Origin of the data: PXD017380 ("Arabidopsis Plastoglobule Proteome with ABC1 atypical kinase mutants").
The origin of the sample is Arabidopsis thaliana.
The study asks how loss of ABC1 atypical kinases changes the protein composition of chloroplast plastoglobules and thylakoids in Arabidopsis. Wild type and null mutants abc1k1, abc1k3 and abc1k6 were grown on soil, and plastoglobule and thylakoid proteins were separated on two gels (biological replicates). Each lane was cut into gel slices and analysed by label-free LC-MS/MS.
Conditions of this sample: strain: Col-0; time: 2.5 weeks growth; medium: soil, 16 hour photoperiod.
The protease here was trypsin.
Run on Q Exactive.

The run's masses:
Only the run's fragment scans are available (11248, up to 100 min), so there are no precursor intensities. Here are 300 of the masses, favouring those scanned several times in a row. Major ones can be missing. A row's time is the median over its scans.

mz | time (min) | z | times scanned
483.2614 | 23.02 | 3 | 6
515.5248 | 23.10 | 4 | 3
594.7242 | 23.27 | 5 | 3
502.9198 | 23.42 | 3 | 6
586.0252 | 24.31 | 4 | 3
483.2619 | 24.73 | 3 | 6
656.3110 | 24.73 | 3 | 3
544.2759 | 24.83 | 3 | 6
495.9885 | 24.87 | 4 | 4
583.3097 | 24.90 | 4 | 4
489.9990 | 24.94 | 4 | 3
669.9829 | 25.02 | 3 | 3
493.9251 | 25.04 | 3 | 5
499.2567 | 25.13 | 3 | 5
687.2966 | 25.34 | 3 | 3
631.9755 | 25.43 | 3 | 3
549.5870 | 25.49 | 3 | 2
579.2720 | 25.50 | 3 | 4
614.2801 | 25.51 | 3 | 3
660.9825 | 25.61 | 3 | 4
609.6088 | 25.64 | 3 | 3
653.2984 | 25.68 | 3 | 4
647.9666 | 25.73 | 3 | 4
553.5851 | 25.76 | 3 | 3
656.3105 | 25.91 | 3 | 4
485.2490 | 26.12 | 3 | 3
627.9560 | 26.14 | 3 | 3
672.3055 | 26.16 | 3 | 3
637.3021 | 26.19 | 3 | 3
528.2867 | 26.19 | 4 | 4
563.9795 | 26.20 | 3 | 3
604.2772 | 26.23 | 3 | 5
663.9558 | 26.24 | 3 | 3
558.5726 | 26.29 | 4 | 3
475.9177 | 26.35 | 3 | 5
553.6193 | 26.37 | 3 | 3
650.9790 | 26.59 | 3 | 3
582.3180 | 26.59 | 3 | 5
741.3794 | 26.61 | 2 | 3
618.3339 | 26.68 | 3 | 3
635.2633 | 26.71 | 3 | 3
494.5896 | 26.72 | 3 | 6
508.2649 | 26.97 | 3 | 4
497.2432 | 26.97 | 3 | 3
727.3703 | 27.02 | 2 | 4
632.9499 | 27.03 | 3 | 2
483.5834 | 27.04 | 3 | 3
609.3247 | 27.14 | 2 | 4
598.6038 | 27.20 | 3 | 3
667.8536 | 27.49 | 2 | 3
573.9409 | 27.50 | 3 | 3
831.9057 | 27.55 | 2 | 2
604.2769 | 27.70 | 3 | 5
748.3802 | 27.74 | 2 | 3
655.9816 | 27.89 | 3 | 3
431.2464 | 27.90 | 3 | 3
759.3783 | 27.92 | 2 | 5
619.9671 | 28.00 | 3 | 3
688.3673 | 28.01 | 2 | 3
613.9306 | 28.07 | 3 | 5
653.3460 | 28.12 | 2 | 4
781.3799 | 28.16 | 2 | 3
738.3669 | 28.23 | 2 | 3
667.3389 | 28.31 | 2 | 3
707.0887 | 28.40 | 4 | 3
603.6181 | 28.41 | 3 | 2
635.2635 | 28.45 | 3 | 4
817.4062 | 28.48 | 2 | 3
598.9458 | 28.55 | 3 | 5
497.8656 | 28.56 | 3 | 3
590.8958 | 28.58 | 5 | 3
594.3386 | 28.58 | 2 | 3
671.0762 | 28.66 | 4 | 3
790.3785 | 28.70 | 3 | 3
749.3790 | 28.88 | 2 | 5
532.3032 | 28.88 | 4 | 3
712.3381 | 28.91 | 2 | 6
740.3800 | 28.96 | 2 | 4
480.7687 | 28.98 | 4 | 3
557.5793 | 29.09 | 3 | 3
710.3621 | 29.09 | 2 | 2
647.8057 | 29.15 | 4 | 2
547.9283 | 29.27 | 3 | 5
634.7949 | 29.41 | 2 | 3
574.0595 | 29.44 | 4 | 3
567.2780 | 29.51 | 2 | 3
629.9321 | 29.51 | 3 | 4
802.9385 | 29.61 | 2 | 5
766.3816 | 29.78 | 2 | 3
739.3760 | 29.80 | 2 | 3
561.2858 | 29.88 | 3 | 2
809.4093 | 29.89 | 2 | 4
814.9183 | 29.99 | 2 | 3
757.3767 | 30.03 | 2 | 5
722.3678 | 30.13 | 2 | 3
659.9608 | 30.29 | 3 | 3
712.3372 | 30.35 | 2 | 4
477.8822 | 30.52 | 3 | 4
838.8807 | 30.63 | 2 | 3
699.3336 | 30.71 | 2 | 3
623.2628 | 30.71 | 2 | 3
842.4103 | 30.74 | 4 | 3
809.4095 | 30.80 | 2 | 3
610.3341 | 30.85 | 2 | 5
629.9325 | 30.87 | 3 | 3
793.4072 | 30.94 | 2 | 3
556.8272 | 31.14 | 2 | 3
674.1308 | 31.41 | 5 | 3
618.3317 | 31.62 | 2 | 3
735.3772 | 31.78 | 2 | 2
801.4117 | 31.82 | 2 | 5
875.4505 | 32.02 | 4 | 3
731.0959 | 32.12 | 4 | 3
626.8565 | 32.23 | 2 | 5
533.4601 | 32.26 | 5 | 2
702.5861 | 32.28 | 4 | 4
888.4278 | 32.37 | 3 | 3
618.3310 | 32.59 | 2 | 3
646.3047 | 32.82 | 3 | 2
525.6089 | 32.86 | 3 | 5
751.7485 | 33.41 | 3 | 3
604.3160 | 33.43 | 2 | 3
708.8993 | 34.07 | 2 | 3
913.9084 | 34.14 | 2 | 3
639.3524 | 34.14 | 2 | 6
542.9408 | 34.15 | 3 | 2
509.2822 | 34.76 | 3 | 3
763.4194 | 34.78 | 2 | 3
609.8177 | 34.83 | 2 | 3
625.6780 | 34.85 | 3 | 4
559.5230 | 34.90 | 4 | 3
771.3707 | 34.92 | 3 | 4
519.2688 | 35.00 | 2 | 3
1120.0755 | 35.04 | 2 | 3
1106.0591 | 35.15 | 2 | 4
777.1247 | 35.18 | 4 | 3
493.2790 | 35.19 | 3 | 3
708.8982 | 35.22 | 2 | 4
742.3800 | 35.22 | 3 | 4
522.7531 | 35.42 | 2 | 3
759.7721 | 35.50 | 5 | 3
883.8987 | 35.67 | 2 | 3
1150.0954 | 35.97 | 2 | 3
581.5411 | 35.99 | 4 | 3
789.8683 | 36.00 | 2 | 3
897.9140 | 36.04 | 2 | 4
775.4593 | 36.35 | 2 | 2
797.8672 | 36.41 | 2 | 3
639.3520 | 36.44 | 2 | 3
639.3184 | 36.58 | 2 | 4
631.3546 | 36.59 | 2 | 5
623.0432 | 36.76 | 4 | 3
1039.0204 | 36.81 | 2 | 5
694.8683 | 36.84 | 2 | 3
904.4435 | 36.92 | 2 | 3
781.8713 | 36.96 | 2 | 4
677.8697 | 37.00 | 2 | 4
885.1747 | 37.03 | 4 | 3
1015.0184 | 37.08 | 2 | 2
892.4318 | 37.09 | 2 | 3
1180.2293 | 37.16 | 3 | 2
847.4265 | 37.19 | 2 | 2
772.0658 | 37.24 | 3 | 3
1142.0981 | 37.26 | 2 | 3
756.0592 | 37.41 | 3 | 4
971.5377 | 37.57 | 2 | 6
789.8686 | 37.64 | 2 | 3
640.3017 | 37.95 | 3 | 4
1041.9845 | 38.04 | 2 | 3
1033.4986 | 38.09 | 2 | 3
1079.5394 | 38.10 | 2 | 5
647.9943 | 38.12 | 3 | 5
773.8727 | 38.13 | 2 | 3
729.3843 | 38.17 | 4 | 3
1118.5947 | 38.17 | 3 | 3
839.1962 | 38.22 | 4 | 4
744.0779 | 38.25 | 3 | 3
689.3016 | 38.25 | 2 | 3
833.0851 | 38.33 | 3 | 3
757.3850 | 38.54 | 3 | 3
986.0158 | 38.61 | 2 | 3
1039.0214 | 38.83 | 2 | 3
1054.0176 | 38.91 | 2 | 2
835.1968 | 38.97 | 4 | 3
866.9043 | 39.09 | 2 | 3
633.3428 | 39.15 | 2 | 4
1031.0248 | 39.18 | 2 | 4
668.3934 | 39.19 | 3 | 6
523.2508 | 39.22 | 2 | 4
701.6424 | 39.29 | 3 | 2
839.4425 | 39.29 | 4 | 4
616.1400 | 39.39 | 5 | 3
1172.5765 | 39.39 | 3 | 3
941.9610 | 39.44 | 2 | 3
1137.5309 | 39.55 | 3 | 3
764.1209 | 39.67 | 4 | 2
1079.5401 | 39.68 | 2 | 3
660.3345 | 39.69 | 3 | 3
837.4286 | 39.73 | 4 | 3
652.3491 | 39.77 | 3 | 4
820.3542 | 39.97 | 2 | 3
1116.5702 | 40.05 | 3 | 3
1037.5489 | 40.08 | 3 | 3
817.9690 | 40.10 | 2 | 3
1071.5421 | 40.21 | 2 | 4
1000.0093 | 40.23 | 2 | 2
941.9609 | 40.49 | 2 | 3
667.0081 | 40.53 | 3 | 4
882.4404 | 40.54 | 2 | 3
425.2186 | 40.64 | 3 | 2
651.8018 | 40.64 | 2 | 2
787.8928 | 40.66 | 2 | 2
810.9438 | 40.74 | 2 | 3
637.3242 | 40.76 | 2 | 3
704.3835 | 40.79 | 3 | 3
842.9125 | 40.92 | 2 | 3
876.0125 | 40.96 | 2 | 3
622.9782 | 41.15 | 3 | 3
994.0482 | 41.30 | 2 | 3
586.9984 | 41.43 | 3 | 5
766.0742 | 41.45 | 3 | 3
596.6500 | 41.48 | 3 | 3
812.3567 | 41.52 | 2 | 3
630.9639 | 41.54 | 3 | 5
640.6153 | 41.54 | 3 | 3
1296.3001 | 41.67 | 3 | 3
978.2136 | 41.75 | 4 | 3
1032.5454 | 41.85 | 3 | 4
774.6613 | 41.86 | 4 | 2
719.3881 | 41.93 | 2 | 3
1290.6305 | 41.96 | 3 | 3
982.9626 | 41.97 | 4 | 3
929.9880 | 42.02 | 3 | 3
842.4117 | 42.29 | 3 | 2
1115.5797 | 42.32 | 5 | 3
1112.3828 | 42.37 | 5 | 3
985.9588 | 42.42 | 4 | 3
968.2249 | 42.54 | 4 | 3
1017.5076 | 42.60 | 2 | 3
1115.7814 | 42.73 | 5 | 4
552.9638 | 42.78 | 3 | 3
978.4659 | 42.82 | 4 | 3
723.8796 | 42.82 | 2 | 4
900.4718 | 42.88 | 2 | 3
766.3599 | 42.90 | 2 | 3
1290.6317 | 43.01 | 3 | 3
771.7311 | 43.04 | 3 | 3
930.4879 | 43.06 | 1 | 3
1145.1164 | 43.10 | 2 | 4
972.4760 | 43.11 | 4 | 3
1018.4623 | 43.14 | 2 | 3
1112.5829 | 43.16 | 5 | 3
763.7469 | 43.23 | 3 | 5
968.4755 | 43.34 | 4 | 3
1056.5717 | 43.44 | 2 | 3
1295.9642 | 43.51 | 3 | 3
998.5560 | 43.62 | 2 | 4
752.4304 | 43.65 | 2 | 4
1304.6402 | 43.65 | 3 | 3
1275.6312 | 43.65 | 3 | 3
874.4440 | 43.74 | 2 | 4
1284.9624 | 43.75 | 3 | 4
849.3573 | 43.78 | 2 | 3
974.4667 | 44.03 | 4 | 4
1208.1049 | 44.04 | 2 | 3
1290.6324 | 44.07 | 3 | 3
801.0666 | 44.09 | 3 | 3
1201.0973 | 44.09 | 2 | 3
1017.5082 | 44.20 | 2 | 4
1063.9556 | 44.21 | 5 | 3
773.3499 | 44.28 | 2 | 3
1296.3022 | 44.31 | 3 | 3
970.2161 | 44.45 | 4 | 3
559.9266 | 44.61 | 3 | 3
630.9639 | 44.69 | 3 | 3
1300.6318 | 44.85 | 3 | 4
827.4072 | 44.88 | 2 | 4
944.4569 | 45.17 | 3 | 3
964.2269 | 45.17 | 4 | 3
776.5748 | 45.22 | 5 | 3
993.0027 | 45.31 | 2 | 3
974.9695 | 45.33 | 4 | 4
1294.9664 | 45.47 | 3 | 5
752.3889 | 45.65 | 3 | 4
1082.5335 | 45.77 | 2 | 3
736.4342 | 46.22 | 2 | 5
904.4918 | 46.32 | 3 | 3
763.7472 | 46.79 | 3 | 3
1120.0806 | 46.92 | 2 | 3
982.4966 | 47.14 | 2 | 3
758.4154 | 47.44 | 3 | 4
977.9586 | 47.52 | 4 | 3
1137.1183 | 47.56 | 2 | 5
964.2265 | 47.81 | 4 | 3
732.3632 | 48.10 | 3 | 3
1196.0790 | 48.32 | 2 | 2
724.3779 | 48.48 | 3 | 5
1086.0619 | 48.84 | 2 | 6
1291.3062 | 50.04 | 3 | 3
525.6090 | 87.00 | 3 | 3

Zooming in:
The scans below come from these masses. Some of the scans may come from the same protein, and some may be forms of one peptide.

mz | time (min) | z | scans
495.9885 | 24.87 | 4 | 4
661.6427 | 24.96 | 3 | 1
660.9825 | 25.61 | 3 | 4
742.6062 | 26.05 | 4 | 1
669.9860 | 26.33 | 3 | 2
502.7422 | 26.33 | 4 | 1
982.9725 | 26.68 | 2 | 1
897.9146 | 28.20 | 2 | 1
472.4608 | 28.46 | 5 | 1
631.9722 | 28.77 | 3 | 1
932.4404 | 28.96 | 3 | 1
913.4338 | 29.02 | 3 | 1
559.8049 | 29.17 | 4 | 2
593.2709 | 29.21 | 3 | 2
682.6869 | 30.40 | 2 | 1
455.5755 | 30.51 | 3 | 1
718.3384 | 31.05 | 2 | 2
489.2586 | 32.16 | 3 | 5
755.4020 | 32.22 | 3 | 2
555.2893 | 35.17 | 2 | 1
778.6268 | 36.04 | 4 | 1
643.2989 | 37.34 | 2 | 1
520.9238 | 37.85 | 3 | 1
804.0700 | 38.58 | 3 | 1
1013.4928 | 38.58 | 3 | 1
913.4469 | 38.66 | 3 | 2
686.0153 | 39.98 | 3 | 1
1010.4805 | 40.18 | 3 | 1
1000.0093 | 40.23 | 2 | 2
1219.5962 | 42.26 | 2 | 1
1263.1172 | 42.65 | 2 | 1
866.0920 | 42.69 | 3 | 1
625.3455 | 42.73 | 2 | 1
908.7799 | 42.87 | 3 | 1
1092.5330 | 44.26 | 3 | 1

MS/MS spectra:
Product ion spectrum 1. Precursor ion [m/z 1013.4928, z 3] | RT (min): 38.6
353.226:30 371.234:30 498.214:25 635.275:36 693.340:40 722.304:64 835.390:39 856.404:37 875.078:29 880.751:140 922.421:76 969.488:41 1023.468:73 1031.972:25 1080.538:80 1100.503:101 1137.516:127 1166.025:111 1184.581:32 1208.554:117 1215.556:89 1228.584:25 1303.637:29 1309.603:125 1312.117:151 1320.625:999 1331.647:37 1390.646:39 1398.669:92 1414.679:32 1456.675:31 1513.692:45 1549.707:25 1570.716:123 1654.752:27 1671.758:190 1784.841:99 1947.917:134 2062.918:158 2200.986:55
Candidate peptides:
1. ELGVPIVMHDYLTGGFTANTSLSHYC(+57.02)R [confident]
Source protein: Ribulose bisphosphate carboxylase large chain (rbcL, O03042)
Matched peaks: 1320.625 is y23 2+ | 1671.758 is y15 | 2062.918 is y18 | 1312.117 is y23-NH3 2+ | 1947.917 is y17 | 1137.516 is y9 | 1309.603 is y11 | 1570.716 is y14 | 1208.554 is y10 | 1166.025 is y20 2+ | 1100.503 is y19 2+ | 1784.841 is y16 | 1398.669 is y25 2+ | 1215.556 is y21 2+ | 922.421 is y7 | 1023.468 is y8 | 722.304 is y5 | 1513.692 is y13 | 693.340 is int(PIVMHD) | 835.390 is y6 | 635.275 is y4 | 1456.675 is y12 | 1654.752 is y15-NH3 | 498.214 is y3 | 1031.972 is y18 2+

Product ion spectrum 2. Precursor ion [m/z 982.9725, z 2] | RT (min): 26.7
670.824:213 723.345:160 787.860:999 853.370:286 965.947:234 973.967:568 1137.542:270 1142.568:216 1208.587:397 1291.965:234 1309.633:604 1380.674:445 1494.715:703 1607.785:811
Candidate peptides:
1. GHYLNATAGTC(+57.02)E(+14.02)EMIKR [unlikely]
2. GHYLNATAGTC(+57.02)E(+14.02)EMLKR [unlikely]
3. GHYLNATAGTC(+57.02)EE(+14.02)MIKR [unlikely]
4. GHYLNATAGTC(+57.02)EEMIK(+14.02)R [unlikely]
Source protein: Ribulose bisphosphate carboxylase large chain (rbcL, O03042) (or a close relative), if the peptide is right
Matched peaks (top candidate): 1607.785 is y14 | 1494.715 is y13 | 1309.633 is y11 | 973.967 is precursor-H2O 2+ | 1380.674 is y12 | 1208.587 is y10 | 1137.542 is y9

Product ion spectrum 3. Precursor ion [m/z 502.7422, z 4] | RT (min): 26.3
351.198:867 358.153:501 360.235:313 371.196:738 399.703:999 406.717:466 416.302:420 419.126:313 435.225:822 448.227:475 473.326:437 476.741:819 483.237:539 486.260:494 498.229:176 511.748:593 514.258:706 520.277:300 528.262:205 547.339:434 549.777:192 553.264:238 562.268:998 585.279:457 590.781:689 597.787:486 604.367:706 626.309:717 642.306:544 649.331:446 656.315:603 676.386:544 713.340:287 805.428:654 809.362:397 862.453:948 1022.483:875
Candidate peptides:
1. GHYLNATAGTC(+57.02)EEMIK(+57.02)R [unlikely]
2. GHYLNATAGTC(+57.02)EEMLK(+57.02)R [unlikely]
These differ only by I and L, which have the same mass.
Source protein: Ribulose bisphosphate carboxylase large chain (rbcL, O03042) (or a close relative), if the peptide is right
Matched peaks (top candidate): 562.268 is y8 2+ | 862.453 is y6 | 1022.483 is y7 | 626.309 is y10 2+ | 604.367 is y4 | 590.781 is y9 2+ | 656.315 is b6 | 511.748 is y7 2+ | 358.153 is b3 | 585.279 is b5 | 473.326 is y3 | 360.235 is y2 | 419.126 is int(C(+57.02)EE) | 553.264 is y8-H2O 2+ | 528.262 is int(HYLN) | 498.229 is precursor-H2O 4+

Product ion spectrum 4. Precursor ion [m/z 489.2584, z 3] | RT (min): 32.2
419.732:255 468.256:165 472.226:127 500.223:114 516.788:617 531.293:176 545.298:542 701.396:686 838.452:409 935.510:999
Candidate peptides:
1. TFQGPPHGIQVER [confident]
Source protein: Ribulose bisphosphate carboxylase large chain (rbcL, O03042)
Matched peaks: 935.510 is y8 | 701.396 is y6 | 516.788 is y9 2+ | 545.298 is y10 2+ | 838.452 is y7 | 419.732 is y7 2+ | 531.293 is y4 | 468.256 is y8 2+

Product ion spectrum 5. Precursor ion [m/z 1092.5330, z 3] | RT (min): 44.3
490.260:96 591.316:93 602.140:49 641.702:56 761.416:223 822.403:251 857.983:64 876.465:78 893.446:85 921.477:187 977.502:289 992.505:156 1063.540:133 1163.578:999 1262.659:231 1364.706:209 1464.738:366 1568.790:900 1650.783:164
Candidate peptides:
1. VPPEEAGAAVAAESSTGTWTTVWTDGLTSLDR [probable]
Source protein: Ribulose bisphosphate carboxylase large chain (rbcL, O03042)
Matched peaks: 1163.578 is y10 | 1464.738 is y13 | 977.502 is y9 | 822.403 is b9 | 1262.659 is y11 | 761.416 is y7 | 921.477 is b10 | 1650.783 is y14 | 992.505 is b11 | 1063.540 is b12 | 490.260 is y4 | 591.316 is y5

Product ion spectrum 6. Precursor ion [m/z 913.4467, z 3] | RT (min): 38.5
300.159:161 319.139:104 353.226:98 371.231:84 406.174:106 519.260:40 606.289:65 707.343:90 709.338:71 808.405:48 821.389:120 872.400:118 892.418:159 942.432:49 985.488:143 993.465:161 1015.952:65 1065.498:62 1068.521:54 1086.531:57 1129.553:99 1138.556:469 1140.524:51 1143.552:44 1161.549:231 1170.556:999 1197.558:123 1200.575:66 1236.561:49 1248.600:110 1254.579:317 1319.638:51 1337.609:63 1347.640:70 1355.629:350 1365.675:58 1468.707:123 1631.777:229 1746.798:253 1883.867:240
Relative to scan 1, this peptide measures about 300.14 Da lighter. Shifted by that mass, divided by the ion's charge: that scan's y20 2+ to 1015.952 (y18 2+ here), y21 2+ to 1065.498 (y19 2+ here), y23 2+ to 1170.556 (y21 2+ here), y25 2+ to 1248.600 (y23 2+ here).
Candidate peptides:
1. ELGVPIVM(+15.99)HDYLTGGFTANTSLSHY [confident]
Source protein: Ribulose bisphosphate carboxylase large chain (rbcL, O03042)
Matched peaks: 1170.556 is y21 2+ | 1138.556 is y21-CH4SO 2+ | 1355.629 is y13 | 1254.579 is y12 | 1746.798 is y16 | 1883.867 is y17 | 1161.549 is y21-H2O 2+ | 1631.777 is y15 | 300.159 is b3 | 993.465 is y9 | 892.418 is y8 | 1468.707 is y14 | 1197.558 is y11 | 821.389 is y7 | 1248.600 is y23 2+ | 406.174 is y3 | 319.139 is y2 | 707.343 is y6 | 709.338 is int(PIVM(+15.99)HD) | 1015.952 is y18 2+ | 606.289 is y5 | 1337.609 is y13-H2O | 1065.498 is y19 2+ | 1365.675 is b12-H2O | 1140.524 is y10 | 1236.561 is y12-H2O | 942.432 is y17 2+ | 519.260 is y4

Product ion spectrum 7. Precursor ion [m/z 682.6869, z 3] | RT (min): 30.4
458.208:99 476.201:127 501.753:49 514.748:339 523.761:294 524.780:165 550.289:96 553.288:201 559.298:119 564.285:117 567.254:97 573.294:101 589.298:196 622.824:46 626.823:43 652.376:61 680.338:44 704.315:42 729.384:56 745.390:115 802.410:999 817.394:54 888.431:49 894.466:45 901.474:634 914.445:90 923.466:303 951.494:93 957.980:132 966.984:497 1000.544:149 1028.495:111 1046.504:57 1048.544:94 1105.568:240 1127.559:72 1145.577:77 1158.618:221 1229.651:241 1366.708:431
Candidate peptides:
1. LSGGDHIHAGTVVGK(+27.99)LEGDR [probable]
Source protein: Ribulose bisphosphate carboxylase large chain (rbcL, O03042)
Matched peaks: 802.410 is y7 | 901.474 is y8 | 966.984 is y19 2+ | 1366.708 is y13 | 514.748 is b11-H2O 2+ | 923.466 is y18 2+ | 523.761 is b11 2+ | 1229.651 is y12 | 1158.618 is y11 | 589.298 is y5 | 1000.544 is y9 | 957.980 is y19-H2O 2+ | 564.285 is b12-H2O 2+ | 745.390 is y6 | 1028.495 is b11-H2O | 573.294 is b12 2+ | 458.208 is y4-H2O | 567.254 is b6 | 914.445 is y18-H2O 2+ | 1145.577 is b12 | 1127.559 is b12-H2O | 1046.504 is b11 | 729.384 is b15 2+ | 817.394 is b8 | 888.431 is b9 | 622.824 is b13 2+ | 680.338 is b7

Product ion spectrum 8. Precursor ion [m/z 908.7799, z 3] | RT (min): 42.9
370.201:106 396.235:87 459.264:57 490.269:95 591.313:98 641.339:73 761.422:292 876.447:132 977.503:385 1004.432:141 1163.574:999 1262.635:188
Compared with scan 5, this peptide measures about 551.26 Da lighter. Shared peaks include scan 5's y4, y5, y7, y9, y10 and y11.
Candidate peptides:
1. AGAAVAAESSTGTWTTVWTDGLTSLDR [probable]
Source protein: Ribulose bisphosphate carboxylase large chain (rbcL, O03042)
Matched peaks: 1163.574 is y10 | 977.503 is y9 | 761.422 is y7 | 1262.635 is y11 | 876.447 is y8 | 370.201 is b5 | 591.313 is y5 | 490.269 is y4 | 641.339 is b8

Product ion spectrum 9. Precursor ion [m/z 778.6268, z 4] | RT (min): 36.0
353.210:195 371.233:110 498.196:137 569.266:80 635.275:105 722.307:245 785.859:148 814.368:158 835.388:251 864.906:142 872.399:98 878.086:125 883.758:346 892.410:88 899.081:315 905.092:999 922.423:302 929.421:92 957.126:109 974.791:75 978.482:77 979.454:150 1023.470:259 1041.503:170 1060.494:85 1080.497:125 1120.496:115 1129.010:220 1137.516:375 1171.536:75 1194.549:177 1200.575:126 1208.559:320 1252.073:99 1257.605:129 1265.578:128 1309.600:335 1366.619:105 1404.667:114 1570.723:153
Candidate peptides: unknown

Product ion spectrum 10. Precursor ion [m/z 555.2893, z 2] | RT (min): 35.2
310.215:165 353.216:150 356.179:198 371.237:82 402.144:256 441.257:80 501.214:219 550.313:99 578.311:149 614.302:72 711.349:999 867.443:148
Candidate peptides:
1. ELGVPIVMHD [confident]
Source protein: Ribulose bisphosphate carboxylase large chain (rbcL, O03042) (or a close relative)
Matched peaks: 711.349 is y6 | 402.144 is y3 | 501.214 is y4 | 356.179 is y6 2+ | 310.215 is int(VPI) | 578.311 is int(PIVMH) | 867.443 is y8 | 441.257 is int(PIVM) | 614.302 is y5

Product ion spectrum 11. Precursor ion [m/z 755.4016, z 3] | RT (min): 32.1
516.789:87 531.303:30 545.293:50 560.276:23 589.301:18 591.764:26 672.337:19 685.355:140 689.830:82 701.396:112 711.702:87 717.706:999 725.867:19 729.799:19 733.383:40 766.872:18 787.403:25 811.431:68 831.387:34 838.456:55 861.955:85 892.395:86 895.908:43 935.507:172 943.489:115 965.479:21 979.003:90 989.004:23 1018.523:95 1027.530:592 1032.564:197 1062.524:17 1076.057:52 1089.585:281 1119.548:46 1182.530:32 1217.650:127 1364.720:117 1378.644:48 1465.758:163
Compared with scan 4, the neutral mass is about 798.43 Da heavier. The peaks in common include that scan's y6, y7, y8, y9 2+ and y10 2+.
Candidate peptides:
1. IPPAYTK(+27.99)TFQGPPHGIQVER [probable]
Source protein: Ribulose bisphosphate carboxylase large chain (rbcL, O03042)
Matched peaks: 717.706 is y19 3+ | 1027.530 is y18 2+ | 1089.585 is y10 | 1032.564 is y9 | 935.507 is y8 | 1465.758 is y13 | 685.355 is y18 3+ | 1217.650 is y11 | 1364.720 is y12 | 943.489 is y16 2+ | 701.396 is y6 | 1018.523 is y18-H2O 2+ | 979.003 is y17 2+ | 516.789 is y9 2+ | 861.955 is y15 2+ | 811.431 is y14 2+ | 838.456 is y7 | 1076.057 is y19 2+ | 545.293 is y10 2+ | 733.383 is y13 2+ | 589.301 is int(PAYTK(+27.99))

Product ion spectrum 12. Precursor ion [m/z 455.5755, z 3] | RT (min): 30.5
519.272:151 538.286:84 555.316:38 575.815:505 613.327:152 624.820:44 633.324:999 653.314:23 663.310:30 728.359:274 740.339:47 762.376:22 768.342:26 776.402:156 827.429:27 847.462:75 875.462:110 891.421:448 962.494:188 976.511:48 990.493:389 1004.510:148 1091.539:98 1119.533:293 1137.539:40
Candidate peptides:
1. VDLLRDDYVEK [confident]
Source protein: Ribulose bisphosphate carboxylase large chain (rbcL, O03042)
Matched peaks: 633.324 is y10 2+ | 575.815 is y9 2+ | 990.493 is b8 | 962.494 is a8 | 519.272 is y8 2+ | 538.286 is y4 | 624.820 is y10-NH3 2+ | 827.429 is b7 | 768.342 is y6 | 653.314 is y5

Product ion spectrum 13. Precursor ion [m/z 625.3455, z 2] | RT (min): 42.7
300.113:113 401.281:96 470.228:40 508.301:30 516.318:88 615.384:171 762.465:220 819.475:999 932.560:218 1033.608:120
Candidate peptides:
1. ESTLGFVDLLR [confident]
Source protein: Ribulose bisphosphate carboxylase large chain (rbcL, O03042)
Matched peaks: 819.475 is y7 | 932.560 is y8 | 615.384 is y5 | 1033.608 is y9 | 516.318 is y4 | 470.228 is b5-H2O | 508.301 is y9-H2O 2+

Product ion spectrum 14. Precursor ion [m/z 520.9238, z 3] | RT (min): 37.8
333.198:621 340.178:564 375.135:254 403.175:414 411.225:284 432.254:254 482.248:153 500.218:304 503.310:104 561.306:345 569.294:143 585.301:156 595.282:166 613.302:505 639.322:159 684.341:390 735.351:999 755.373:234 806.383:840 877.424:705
Candidate peptides:
1. WSPELAAAC(+71.04)EVWK [probable]
Source protein: Ribulose bisphosphate carboxylase large chain (rbcL, O03042)
Matched peaks: 735.351 is y5 | 806.383 is y6 | 877.424 is y7 | 333.198 is y2 | 613.302 is b5 | 684.341 is b6 | 561.306 is y4 | 500.218 is b4 | 411.225 is int(PELA) | 432.254 is y3 | 375.135 is int(AC(+71.04)E) | 755.373 is b7 | 595.282 is b5-H2O

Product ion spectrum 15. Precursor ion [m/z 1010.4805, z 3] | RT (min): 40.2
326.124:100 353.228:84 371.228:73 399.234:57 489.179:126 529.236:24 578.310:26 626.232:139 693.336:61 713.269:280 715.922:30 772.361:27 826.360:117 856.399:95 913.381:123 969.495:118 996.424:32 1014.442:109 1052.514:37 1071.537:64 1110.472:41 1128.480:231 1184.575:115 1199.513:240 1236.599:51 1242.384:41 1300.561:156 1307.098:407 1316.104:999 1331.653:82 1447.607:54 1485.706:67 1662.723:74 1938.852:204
Compared with scan 1, this peptide measures about 9.04 Da lighter. Shifted by that mass: scan 1's y3 to 489.179, y4 to 626.232, y5 to 713.269, y6 to 826.360, y7 to 913.381.
Candidate peptides:
1. ELGVPIVMHDYLTGGFTANTSLSHYC(+47.98)R [probable]
Source protein: Ribulose bisphosphate carboxylase large chain (rbcL, O03042)
Matched peaks: 1316.104 is y23 2+ | 1307.098 is y23-H2O 2+ | 713.269 is y5 | 1199.513 is y10 | 1128.480 is y9 | 1938.852 is y17 | 1300.561 is y11 | 626.232 is y4 | 489.179 is y3 | 913.381 is y7 | 826.360 is y6 | 1014.442 is y8 | 1662.723 is y15 | 693.336 is int(PIVMHD) | 1447.607 is y12 | 1236.599 is b11-H2O | 1110.472 is y9-H2O | 996.424 is y8-H2O | 578.310 is int(PIVMH)

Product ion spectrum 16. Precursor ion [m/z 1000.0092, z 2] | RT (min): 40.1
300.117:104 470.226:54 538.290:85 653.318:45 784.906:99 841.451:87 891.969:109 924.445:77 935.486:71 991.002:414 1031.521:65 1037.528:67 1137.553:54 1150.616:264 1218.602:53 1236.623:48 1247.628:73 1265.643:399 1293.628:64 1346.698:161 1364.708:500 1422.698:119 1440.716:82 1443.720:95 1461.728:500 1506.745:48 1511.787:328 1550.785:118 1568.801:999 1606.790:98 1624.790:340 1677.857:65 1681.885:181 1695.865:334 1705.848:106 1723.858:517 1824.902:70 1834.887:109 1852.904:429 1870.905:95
Against scan 12, this peptide measures about 634.30 Da heavier. The peaks in common include scan 12's y4 and y5. Shifted by that mass: scan 12's b7 to 1461.728 (b13 here), b8 to 1624.790 (b14 here).
Candidate peptides:
1. ESTLGFVDLLRDDYVEK [confident]
Source protein: Ribulose bisphosphate carboxylase large chain (rbcL, O03042)
Matched peaks: 1568.801 is y13 | 1723.858 is b15 | 1364.708 is y11 | 1461.728 is b13 | 1852.904 is b16 | 991.002 is precursor-H2O 2+ | 1265.643 is y10 | 1624.790 is b14 | 1695.865 is a15 | 1511.787 is y12 | 1150.616 is y9 | 1681.885 is y14 | 1346.698 is b12 | 1550.785 is y13-H2O | 1834.887 is b16-H2O | 891.969 is y15 2+ | 1705.848 is b15-H2O | 300.117 is b3-H2O | 784.906 is y13 2+ | 1606.790 is b14-H2O | 1443.720 is b13-H2O | 841.451 is y14 2+ | 538.290 is y4 | 924.445 is y7 | 1247.628 is y10-H2O | 935.486 is y16 2+ | 1824.902 is a16 | 1037.528 is y8 | 470.226 is b5-H2O | 653.318 is y5

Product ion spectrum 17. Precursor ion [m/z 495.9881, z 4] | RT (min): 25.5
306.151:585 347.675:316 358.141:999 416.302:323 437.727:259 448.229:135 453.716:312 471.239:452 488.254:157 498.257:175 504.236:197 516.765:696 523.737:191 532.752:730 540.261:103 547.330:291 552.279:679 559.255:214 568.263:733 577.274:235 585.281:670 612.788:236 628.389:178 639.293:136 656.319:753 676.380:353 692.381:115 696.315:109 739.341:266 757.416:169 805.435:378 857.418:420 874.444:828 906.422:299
Candidate peptides:
1. GHYLNATAGTC(+57.02)E(+14.02)EM(+15.99)IKR [unlikely]
2. GHYLNATAGTC(+57.02)E(+14.02)EM(+15.99)LKR [unlikely]
These differ only by I and L, which have the same mass.
Source protein: Ribulose bisphosphate carboxylase large chain (rbcL, O03042) (or a close relative), if the peptide is right
Matched peaks (top candidate): 656.319 is b6 | 568.263 is y9-H2O 2+ | 585.281 is b5 | 471.239 is b4 | 416.302 is y3 | 612.788 is y10 2+ | 577.274 is y9 2+ | 504.236 is y13 3+ | 639.293 is b6-NH3 | 692.381 is y5

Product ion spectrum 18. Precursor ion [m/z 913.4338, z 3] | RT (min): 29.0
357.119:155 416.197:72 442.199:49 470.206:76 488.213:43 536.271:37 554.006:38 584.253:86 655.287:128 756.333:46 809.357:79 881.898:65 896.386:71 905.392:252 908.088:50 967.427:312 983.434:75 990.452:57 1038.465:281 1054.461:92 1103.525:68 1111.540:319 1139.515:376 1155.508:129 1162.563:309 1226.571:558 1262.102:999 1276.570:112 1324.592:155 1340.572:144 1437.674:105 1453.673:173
Candidate peptides:
1. SQAETGEIKGHYLNATAGTC(+57.02)EEMIK [possible]
2. SQAETGEIKGHYLNATAGTC(+57.02)EEMLK [possible]
These differ only by I and L, which have the same mass.
Source protein: Ribulose bisphosphate carboxylase large chain (rbcL, O03042)
Matched peaks (top candidate): 1262.102 is y23 2+ | 1139.515 is y10 | 1111.540 is y20 2+ | 967.427 is y8 | 1038.465 is y9 | 1324.592 is y12 | 1437.674 is y13 | 809.357 is y6

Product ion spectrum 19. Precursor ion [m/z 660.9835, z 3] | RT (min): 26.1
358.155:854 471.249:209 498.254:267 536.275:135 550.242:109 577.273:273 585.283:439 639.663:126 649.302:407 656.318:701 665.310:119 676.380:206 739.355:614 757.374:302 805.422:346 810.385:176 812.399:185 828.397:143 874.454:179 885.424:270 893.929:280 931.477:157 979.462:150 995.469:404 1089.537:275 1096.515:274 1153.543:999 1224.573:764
Candidate peptides:
1. GHYLNATAGTC(+57.02)E(+14.02)EM(+15.99)IKR [unlikely]
2. GHYLNATAGTC(+57.02)E(+14.02)EM(+15.99)LKR [unlikely]
3. GHYLNATAGTC(+57.02)EE(+14.02)M(+15.99)IKR [unlikely]
4. GHYLNATAGTC(+57.02)EEM(+15.99)IK(+14.02)R [unlikely]
Source protein: Ribulose bisphosphate carboxylase large chain (rbcL, O03042) (or a close relative)
Matched peaks (top candidate): 1153.543 is y9 | 358.155 is b3 | 1224.573 is y10 | 656.318 is b6 | 739.355 is b7-H2O | 585.283 is b5 | 995.469 is y7 | 757.374 is b7 | 893.929 is y15 2+ | 1089.537 is y9-CH4SO | 1096.515 is y8 | 577.273 is y9 2+ | 885.424 is b9 | 812.399 is y14 2+ | 810.385 is b8-H2O | 828.397 is b8

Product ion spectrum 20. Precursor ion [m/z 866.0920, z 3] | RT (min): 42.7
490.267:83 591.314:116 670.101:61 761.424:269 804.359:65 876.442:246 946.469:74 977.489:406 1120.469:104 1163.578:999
Against scan 8, the neutral mass is about 128.06 Da lighter. The peaks in common include that scan's y4, y5, y7, y8, y9 and y10.
Candidate peptides:
1. AAVAAESSTGTWTTVWTDGLTSLDR [probable]
Source protein: Ribulose bisphosphate carboxylase large chain (rbcL, O03042)
Matched peaks: 1163.578 is y10 | 977.489 is y9 | 761.424 is y7 | 876.442 is y8 | 591.314 is y5 | 490.267 is y4 | 946.469 is y17-H2O 2+

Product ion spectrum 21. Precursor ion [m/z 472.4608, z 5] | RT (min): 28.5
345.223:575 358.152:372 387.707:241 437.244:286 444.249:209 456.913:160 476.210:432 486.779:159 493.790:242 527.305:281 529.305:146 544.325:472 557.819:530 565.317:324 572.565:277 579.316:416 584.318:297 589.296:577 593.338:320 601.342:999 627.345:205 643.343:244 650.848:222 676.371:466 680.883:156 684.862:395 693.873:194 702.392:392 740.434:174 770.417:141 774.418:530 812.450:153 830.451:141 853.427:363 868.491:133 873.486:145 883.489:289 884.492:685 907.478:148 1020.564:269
Candidate peptides:
1. ALRLSGGDHIHAGTVVGKLEGDR [probable]
Source protein: Ribulose bisphosphate carboxylase large chain (rbcL, O03042)
Matched peaks: 601.342 is y12 2+ | 589.296 is y5 | 774.418 is y7 | 476.210 is y4 | 579.316 is b11 2+ | 684.862 is b14-H2O 2+ | 437.244 is y8 2+ | 1020.564 is b10 | 643.343 is b13 2+ | 387.707 is y7 2+ | 693.873 is b14 2+ | 486.779 is y9 2+ | 812.450 is b17-H2O 2+ | 907.478 is b9 | 873.486 is y8 | 770.417 is b8

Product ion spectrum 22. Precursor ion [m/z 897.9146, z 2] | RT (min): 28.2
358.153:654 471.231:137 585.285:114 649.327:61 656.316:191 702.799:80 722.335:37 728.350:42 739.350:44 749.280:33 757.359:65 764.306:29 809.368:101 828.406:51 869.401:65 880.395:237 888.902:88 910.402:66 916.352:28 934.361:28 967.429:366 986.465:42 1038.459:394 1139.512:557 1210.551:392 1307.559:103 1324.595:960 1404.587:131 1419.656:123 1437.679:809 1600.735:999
Candidate peptides:
1. GHYLNATAGTC(+57.02)EEMIK [possible]
2. GHYLNATAGTC(+57.02)EEMLK [possible]
These differ only by I and L, which have the same mass.
Source protein: Ribulose bisphosphate carboxylase large chain (rbcL, O03042) (or a close relative)
Matched peaks (top candidate): 1600.735 is y14 | 1324.595 is y12 | 1437.679 is y13 | 358.153 is b3 | 1139.512 is y10 | 1038.459 is y9 | 1210.551 is y11 | 967.429 is y8 | 656.316 is b6 | 471.231 is b4 | 1404.587 is b13 | 1419.656 is y13-H2O | 585.285 is b5 | 1307.559 is y12-NH3 | 809.368 is y6 | 888.902 is precursor-H2O 2+ | 702.799 is b13 2+ | 910.402 is y7 | 869.401 is y15 2+ | 757.359 is b7 | 649.327 is y5 | 828.406 is b8 | 739.350 is b7-H2O | 986.465 is b10

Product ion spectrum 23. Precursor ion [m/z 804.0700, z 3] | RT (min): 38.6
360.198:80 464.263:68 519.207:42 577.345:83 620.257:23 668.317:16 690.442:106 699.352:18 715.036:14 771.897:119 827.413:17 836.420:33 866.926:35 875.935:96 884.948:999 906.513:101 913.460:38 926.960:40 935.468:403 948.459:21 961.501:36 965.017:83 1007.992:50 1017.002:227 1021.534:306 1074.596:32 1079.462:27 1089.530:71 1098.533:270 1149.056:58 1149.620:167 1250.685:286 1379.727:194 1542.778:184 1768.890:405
Candidate peptides:
1. LTYYTPEYETKDTDILAAFR [confident]
Source protein: Ribulose bisphosphate carboxylase large chain (rbcL, O03042)
Matched peaks: 884.948 is y15 2+ | 1768.890 is y15 | 935.468 is y16 2+ | 1021.534 is y9 | 1250.685 is y11 | 1098.533 is y18 2+ | 1017.002 is y17 2+ | 1379.727 is y12 | 1542.778 is y13 | 1149.620 is y10 | 771.897 is y13 2+ | 690.442 is y6 | 906.513 is y8 | 875.935 is y15-H2O 2+ | 577.345 is y5 | 360.198 is b3-H2O | 1089.530 is y18-H2O 2+ | 464.263 is y4 | 1149.056 is y19 2+ | 1007.992 is y17-H2O 2+ | 519.207 is int(PEYE) | 926.960 is y16-NH3 2+ | 836.420 is y14 2+ | 620.257 is int(PEYET) | 827.413 is y14-H2O 2+

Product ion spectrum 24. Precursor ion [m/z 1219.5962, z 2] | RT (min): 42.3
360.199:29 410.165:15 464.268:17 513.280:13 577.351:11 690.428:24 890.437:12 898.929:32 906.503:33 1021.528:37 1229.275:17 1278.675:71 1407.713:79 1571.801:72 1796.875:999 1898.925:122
Candidate peptides:
1. LTYYTPEYETK(+27.99)DTDILAAFR [unlikely]
2. LTYYTPEYET(+27.99)KDTDILAAFR [unlikely]
Localization is not certain.
Source protein: Ribulose bisphosphate carboxylase large chain (rbcL, O03042), if the peptide is right
Matched peaks (top candidate): 1796.875 is y15 | 1407.713 is y12 | 1278.675 is y11 | 1021.528 is y9 | 906.503 is y8 | 898.929 is y15 2+ | 360.199 is b3-H2O | 690.428 is y6 | 464.268 is y4 | 890.437 is y15-NH3 2+ | 577.351 is y5

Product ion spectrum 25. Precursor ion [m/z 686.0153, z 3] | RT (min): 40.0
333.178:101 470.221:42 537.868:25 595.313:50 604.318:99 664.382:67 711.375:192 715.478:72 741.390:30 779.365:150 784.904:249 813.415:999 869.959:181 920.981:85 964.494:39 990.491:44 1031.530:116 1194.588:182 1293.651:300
Candidate peptides:
1. ESTLGFVDLLRDDYVEK(+57.02) [unlikely]
2. ESTLGFVDLLRDDYVE(+57.02)K [unlikely]
Localization is not certain.
Source protein: Ribulose bisphosphate carboxylase large chain (rbcL, O03042), if the peptide is right
Matched peaks (top candidate): 813.415 is y13 2+ | 784.904 is y12 2+ | 711.375 is y11 2+ | 869.959 is y14 2+ | 333.178 is y2 | 604.318 is y9 2+ | 595.313 is y4 | 470.221 is b5-H2O

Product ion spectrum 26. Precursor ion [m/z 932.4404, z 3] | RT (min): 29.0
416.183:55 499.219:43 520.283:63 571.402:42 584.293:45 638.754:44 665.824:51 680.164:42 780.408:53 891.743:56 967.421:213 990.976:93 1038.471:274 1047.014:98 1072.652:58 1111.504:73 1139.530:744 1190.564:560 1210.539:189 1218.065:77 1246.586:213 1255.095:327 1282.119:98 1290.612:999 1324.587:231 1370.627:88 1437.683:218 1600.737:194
Candidate peptides:
1. SQAETGEIK(+57.02)GHYLNATAGTC(+57.02)EEMIK [unlikely]
2. SQAETGEIK(+57.02)GHYLNATAGTC(+57.02)EEMLK [unlikely]
3. SQAETGEIKGH(+57.02)YLNATAGTC(+57.02)EEMIK [unlikely]
Source protein: Ribulose bisphosphate carboxylase large chain (rbcL, O03042), if the peptide is right
Matched peaks (top candidate): 1290.612 is y23 2+ | 1139.530 is y10 | 1190.564 is y21 2+ | 1255.095 is y22 2+ | 1038.471 is y9 | 1324.587 is y12 | 1437.683 is y13 | 1246.586 is y22-NH3 2+ | 967.421 is y8 | 1600.737 is y14 | 1210.539 is y11 | 1047.014 is y18 2+ | 1282.119 is y23-NH3 2+ | 520.283 is y4 | 416.183 is b4 | 499.219 is b5-H2O

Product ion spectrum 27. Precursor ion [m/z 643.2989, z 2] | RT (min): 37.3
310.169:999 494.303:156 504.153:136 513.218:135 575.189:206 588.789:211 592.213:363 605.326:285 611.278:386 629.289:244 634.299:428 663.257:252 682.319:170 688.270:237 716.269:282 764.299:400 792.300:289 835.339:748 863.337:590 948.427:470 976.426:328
Candidate peptides: not identified

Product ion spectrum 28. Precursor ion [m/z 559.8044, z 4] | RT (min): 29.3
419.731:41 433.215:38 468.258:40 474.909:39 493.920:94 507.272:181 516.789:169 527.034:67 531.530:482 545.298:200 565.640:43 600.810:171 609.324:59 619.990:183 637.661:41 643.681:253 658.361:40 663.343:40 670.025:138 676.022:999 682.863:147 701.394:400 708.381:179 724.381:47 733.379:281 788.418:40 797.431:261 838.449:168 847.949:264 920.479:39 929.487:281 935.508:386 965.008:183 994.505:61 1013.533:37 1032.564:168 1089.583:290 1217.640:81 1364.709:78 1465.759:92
Against scan 11, the neutral mass is about 27.99 Da lighter. Shared peaks include scan 11's y9, y9 2+, y10, y10 2+, y11, y12, y13 and y13 2+. Moved by the same mass, divided by the ion's charge: scan 11's y14 2+ to 797.431, y15 2+ to 847.949, y16 2+ to 929.487, y17 2+ to 965.008, y18 2+ to 1013.533.
Candidate peptides:
1. IPPAYTKTFQGPPHGIQVER [confident]
Source protein: Ribulose bisphosphate carboxylase large chain (rbcL, O03042)
Matched peaks: 676.022 is y18 3+ | 531.530 is y19 4+ | 701.394 is y6 | 935.508 is y8 | 1089.583 is y10 | 733.379 is y13 2+ | 929.487 is y16 2+ | 847.949 is y15 2+ | 797.431 is y14 2+ | 643.681 is y17 3+ | 545.298 is y10 2+ | 619.990 is y16 3+ | 965.008 is y17 2+ | 507.272 is y18 4+ | 708.381 is y19 3+ | 600.810 is y11-NH3 2+ | 516.789 is y9 2+ | 1032.564 is y9 | 838.449 is y7 | 682.863 is y12 2+ | 1465.759 is y13 | 1217.640 is y11 | 1364.709 is y12 | 609.324 is y11 2+ | 724.381 is y13-H2O 2+ | 565.640 is y15 3+ | 419.731 is y7 2+ | 468.258 is y8 2+ | 658.361 is int(PPAYTK) | 788.418 is y14-H2O 2+ | 920.479 is y16-H2O 2+ | 1013.533 is y18 2+

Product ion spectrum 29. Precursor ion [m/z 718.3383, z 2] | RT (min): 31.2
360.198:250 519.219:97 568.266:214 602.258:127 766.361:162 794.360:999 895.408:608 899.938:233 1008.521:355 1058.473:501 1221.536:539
Candidate peptides:
1. LTYYTPEYET(+27.99)K [probable]
Source protein: Ribulose bisphosphate carboxylase large chain (rbcL, O03042)
Matched peaks: 794.360 is y6 | 895.408 is y7 | 1221.536 is y9 | 1058.473 is y8 | 568.266 is y4

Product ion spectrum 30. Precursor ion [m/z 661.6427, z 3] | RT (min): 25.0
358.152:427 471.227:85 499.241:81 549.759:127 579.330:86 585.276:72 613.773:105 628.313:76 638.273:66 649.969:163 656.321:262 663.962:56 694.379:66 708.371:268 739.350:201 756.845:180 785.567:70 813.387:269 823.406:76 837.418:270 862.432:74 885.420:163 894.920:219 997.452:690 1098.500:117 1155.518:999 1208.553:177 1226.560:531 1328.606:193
Candidate peptides:
1. GHYLNATAGTC(+57.02)EEM(+31.99)IKR [possible]
2. GHYLNATAGTC(+57.02)EEM(+31.99)LKR [possible]
These differ only by I and L, which have the same mass.
Source protein: Ribulose bisphosphate carboxylase large chain (rbcL, O03042) (or a close relative)
Matched peaks (top candidate): 1155.518 is y9 | 997.452 is y7 | 1226.560 is y10 | 358.152 is b3 | 837.418 is y6 | 813.387 is y14 2+ | 708.371 is y5 | 656.321 is b6 | 894.920 is y15 2+ | 739.350 is b7-H2O | 756.845 is y13 2+ | 1208.553 is y10-H2O | 885.420 is b9 | 549.759 is y8 2+ | 1098.500 is y8 | 613.773 is y10 2+ | 579.330 is y4 | 471.227 is b4 | 585.276 is b5 | 638.273 is b12 2+

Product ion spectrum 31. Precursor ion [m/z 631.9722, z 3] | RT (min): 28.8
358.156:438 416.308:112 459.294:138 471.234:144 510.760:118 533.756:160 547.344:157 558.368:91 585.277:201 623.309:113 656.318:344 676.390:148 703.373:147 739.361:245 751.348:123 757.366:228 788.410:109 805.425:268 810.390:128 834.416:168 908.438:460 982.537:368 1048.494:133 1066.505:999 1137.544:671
Candidate peptides:
1. GHYLNATAGTCEEMIKR [possible]
2. GHYLNATAGTCEEMLKR [possible]
These differ only by I and L, which have the same mass.
Source protein: Ribulose bisphosphate carboxylase large chain (rbcL, O03042) (or a close relative)
Matched peaks (top candidate): 1066.505 is y9 | 1137.544 is y10 | 908.438 is y7 | 358.156 is b3 | 656.318 is b6 | 805.425 is y6 | 739.361 is b7-H2O | 757.366 is b7 | 585.277 is b5 | 533.756 is y9 2+ | 547.344 is y4 | 676.390 is y5 | 471.234 is b4 | 1048.494 is y9-H2O | 810.390 is b8-H2O | 788.410 is y6-NH3

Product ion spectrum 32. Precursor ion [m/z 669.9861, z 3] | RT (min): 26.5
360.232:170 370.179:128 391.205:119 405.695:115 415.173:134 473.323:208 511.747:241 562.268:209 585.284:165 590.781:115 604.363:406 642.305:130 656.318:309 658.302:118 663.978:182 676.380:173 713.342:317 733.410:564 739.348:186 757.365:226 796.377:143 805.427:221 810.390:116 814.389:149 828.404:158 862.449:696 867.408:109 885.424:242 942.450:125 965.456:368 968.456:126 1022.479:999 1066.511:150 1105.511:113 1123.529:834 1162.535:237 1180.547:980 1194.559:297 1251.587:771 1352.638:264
Candidate peptides:
1. GHYLNATAGTC(+57.02)EEMIK(+57.02)R [unlikely]
2. GHYLNATAGTC(+57.02)EEMLK(+57.02)R [unlikely]
These differ only by I and L, which have the same mass.
Source protein: Ribulose bisphosphate carboxylase large chain (rbcL, O03042) (or a close relative), if the peptide is right
Matched peaks (top candidate): 1022.479 is y7 | 1180.547 is y9 | 1123.529 is y8 | 1251.587 is y10 | 862.449 is y6 | 733.410 is y5 | 604.363 is y4 | 656.318 is b6 | 1352.638 is y11 | 885.424 is b9 | 511.747 is y7 2+ | 1162.535 is y9-H2O | 757.365 is b7 | 562.268 is y8 2+ | 473.323 is y3 | 739.348 is b7-H2O | 663.978 is precursor-H2O 3+ | 585.284 is b5 | 828.404 is b8 | 370.179 is b7-H2O 2+ | 968.456 is b10-H2O | 810.390 is b8-H2O | 405.695 is b8-H2O 2+ | 590.781 is y9 2+ | 1105.511 is y8-H2O | 867.408 is b9-H2O

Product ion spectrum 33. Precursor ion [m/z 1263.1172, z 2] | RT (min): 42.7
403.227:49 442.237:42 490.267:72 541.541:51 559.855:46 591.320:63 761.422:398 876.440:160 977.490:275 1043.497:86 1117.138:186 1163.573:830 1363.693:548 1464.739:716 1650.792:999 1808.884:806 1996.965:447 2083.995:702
Against scan 20, the neutral mass is about 71.03 Da lighter. Shared peaks include scan 20's y4, y5, y7, y8, y9 and y10.
Candidate peptides:
1. AVAAESSTGTWTTVWTDGLTSLDR [confident]
Source protein: Ribulose bisphosphate carboxylase large chain (rbcL, O03042)
Matched peaks: 1650.792 is y14 | 1163.573 is y10 | 1808.884 is y16 | 1464.739 is y13 | 2083.995 is y19 | 1363.693 is y12 | 1996.965 is y18 | 761.422 is y7 | 977.490 is y9 | 876.440 is y8 | 1043.497 is b11-H2O | 490.267 is y4 | 591.320 is y5 | 403.227 is y3 | 442.237 is b5

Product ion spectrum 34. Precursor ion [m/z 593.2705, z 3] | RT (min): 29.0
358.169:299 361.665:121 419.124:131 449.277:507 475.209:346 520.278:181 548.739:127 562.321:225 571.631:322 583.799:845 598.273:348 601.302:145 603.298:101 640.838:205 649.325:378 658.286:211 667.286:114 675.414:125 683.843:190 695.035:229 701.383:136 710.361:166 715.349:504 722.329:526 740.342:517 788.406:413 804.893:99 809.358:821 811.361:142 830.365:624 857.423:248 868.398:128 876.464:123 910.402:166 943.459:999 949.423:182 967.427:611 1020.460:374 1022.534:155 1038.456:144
Candidate peptides:
1. GHYLN(-17.03)ATAGTC(+57.02)EEMIK [unlikely]
2. GHYLN(-17.03)ATAGTC(+57.02)EEMLK [unlikely]
These differ only by I and L, which have the same mass.
Source protein: Ribulose bisphosphate carboxylase large chain (rbcL, O03042) (or a close relative), if the peptide is right
Matched peaks (top candidate): 809.358 is y6 | 967.427 is y8 | 722.329 is b7-H2O | 740.342 is b7 | 649.325 is y5 | 1020.460 is y9-H2O | 475.209 is y8-H2O 2+ | 949.423 is y8-H2O | 520.278 is y4 | 910.402 is y7 | 1038.456 is y9 | 811.361 is b8 | 419.124 is int(C(+57.02)EE) | 868.398 is b9 | 361.665 is b7-H2O 2+

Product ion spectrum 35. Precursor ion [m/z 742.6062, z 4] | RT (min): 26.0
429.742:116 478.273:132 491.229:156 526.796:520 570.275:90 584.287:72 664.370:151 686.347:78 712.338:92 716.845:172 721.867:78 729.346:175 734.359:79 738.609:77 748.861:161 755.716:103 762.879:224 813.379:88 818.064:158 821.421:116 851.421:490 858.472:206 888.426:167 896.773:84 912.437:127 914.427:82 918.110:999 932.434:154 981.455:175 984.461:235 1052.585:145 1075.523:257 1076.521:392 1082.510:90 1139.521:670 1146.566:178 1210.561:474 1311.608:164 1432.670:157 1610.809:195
Candidate peptides:
1. SQAETGEIKGH(+57.02)YLNATAGTC(+57.02)EEM(+15.99)IKR [unlikely]
2. SQAETGEIK(+57.02)GHYLNATAGTC(+57.02)EEM(+15.99)IKR [unlikely]
3. SQAETGEIK(+57.02)GHYLNATAGTC(+57.02)EEM(+15.99)LKR [unlikely]
Source protein: Ribulose bisphosphate carboxylase large chain (rbcL, O03042), if the peptide is right
Matched peaks (top candidate): 918.110 is y24 3+ | 1139.521 is y9 | 851.421 is y22 3+ | 1210.561 is y10 | 1076.521 is y18 2+ | 1075.523 is y9-CH4SO | 984.461 is b10-NH3 | 1146.566 is y10-CH4SO | 981.455 is y7 | 1311.608 is y11 | 491.229 is y7 2+ | 821.421 is y6 | 755.716 is y19 3+ | 1082.510 is y8

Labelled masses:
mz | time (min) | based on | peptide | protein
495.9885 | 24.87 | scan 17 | GHYLNATAGTC(+57.02)E(+14.02)EM(+15.99)IKR (only a guess) | rbcL (or a close relative), if the peptide is right
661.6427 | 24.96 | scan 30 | GHYLNATAGTC(+57.02)EEM(+31.99)IKR (I or L uncertain) | rbcL (or a close relative)
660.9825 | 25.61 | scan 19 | GHYLNATAGTC(+57.02)E(+14.02)EM(+15.99)IKR (site uncertain) | rbcL (or a close relative)
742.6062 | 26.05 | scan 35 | SQAETGEIKGH(+57.02)YLNATAGTC(+57.02)EEM(+15.99)IKR (only a guess) | rbcL, if the peptide is right
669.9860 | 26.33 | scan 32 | GHYLNATAGTC(+57.02)EEMIK(+57.02)R (only a guess) | rbcL (or a close relative), if the peptide is right
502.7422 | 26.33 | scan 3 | GHYLNATAGTC(+57.02)EEMIK(+57.02)R (only a guess) | rbcL (or a close relative), if the peptide is right
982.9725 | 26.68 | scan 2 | GHYLNATAGTC(+57.02)E(+14.02)EMIKR (only a guess) | rbcL (or a close relative), if the peptide is right
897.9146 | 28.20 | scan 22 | GHYLNATAGTC(+57.02)EEMIK (I or L uncertain) | rbcL (or a close relative)
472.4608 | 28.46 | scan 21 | ALRLSGGDHIHAGTVVGKLEGDR | rbcL
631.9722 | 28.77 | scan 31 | GHYLNATAGTCEEMIKR (I or L uncertain) | rbcL (or a close relative)
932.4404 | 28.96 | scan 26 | SQAETGEIK(+57.02)GHYLNATAGTC(+57.02)EEMIK (only a guess) | rbcL, if the peptide is right
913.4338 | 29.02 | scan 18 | SQAETGEIKGHYLNATAGTC(+57.02)EEMIK (I or L uncertain) | rbcL
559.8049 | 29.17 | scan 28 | IPPAYTKTFQGPPHGIQVER | rbcL
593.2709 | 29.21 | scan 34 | GHYLN(-17.03)ATAGTC(+57.02)EEMIK (only a guess) | rbcL (or a close relative), if the peptide is right
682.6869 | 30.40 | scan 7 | LSGGDHIHAGTVVGK(+27.99)LEGDR | rbcL
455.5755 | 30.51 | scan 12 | VDLLRDDYVEK | rbcL
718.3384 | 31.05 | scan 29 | LTYYTPEYET(+27.99)K | rbcL
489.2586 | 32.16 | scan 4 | TFQGPPHGIQVER | rbcL
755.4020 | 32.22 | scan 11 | IPPAYTK(+27.99)TFQGPPHGIQVER | rbcL
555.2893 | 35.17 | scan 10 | ELGVPIVMHD | rbcL (or a close relative)
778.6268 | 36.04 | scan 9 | not assigned | -
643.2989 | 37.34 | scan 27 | not assigned | -
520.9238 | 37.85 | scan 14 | WSPELAAAC(+71.04)EVWK | rbcL
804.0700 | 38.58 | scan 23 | LTYYTPEYETKDTDILAAFR | rbcL
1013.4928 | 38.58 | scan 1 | ELGVPIVMHDYLTGGFTANTSLSHYC(+57.02)R | rbcL
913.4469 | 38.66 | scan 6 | ELGVPIVM(+15.99)HDYLTGGFTANTSLSHY | rbcL
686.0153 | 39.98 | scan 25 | ESTLGFVDLLRDDYVEK(+57.02) (only a guess) | rbcL, if the peptide is right
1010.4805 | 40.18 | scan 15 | ELGVPIVMHDYLTGGFTANTSLSHYC(+47.98)R | rbcL
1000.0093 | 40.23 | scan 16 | ESTLGFVDLLRDDYVEK | rbcL
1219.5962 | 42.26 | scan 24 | LTYYTPEYETK(+27.99)DTDILAAFR (only a guess) | rbcL, if the peptide is right
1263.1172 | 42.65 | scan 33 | AVAAESSTGTWTTVWTDGLTSLDR | rbcL
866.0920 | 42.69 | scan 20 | AAVAAESSTGTWTTVWTDGLTSLDR | rbcL
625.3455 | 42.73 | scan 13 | ESTLGFVDLLR | rbcL
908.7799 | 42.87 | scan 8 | AGAAVAAESSTGTWTTVWTDGLTSLDR | rbcL
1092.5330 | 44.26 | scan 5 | VPPEEAGAAVAAESSTGTWTTVWTDGLTSLDR | rbcL

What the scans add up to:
- Scans 1, 4, 5, 6, 7, 8, 10, 11, 12, 13, 14, 15, 16, 18, 19, 20, 21, 22, 23, 28, 29, 30, 31 and 33: 20 peptides of Ribulose bisphosphate carboxylase large chain (rbcL, O03042). These scans cover residues 22-41, 48-79, 140-159, 228-253, 259-285, 317-356 and 451-463 of its 479 residues. 3 of the peptides could also come from a close relative. Scans 2, 3, 17, 24, 25, 26, 32, 34 and 35 may belong here too.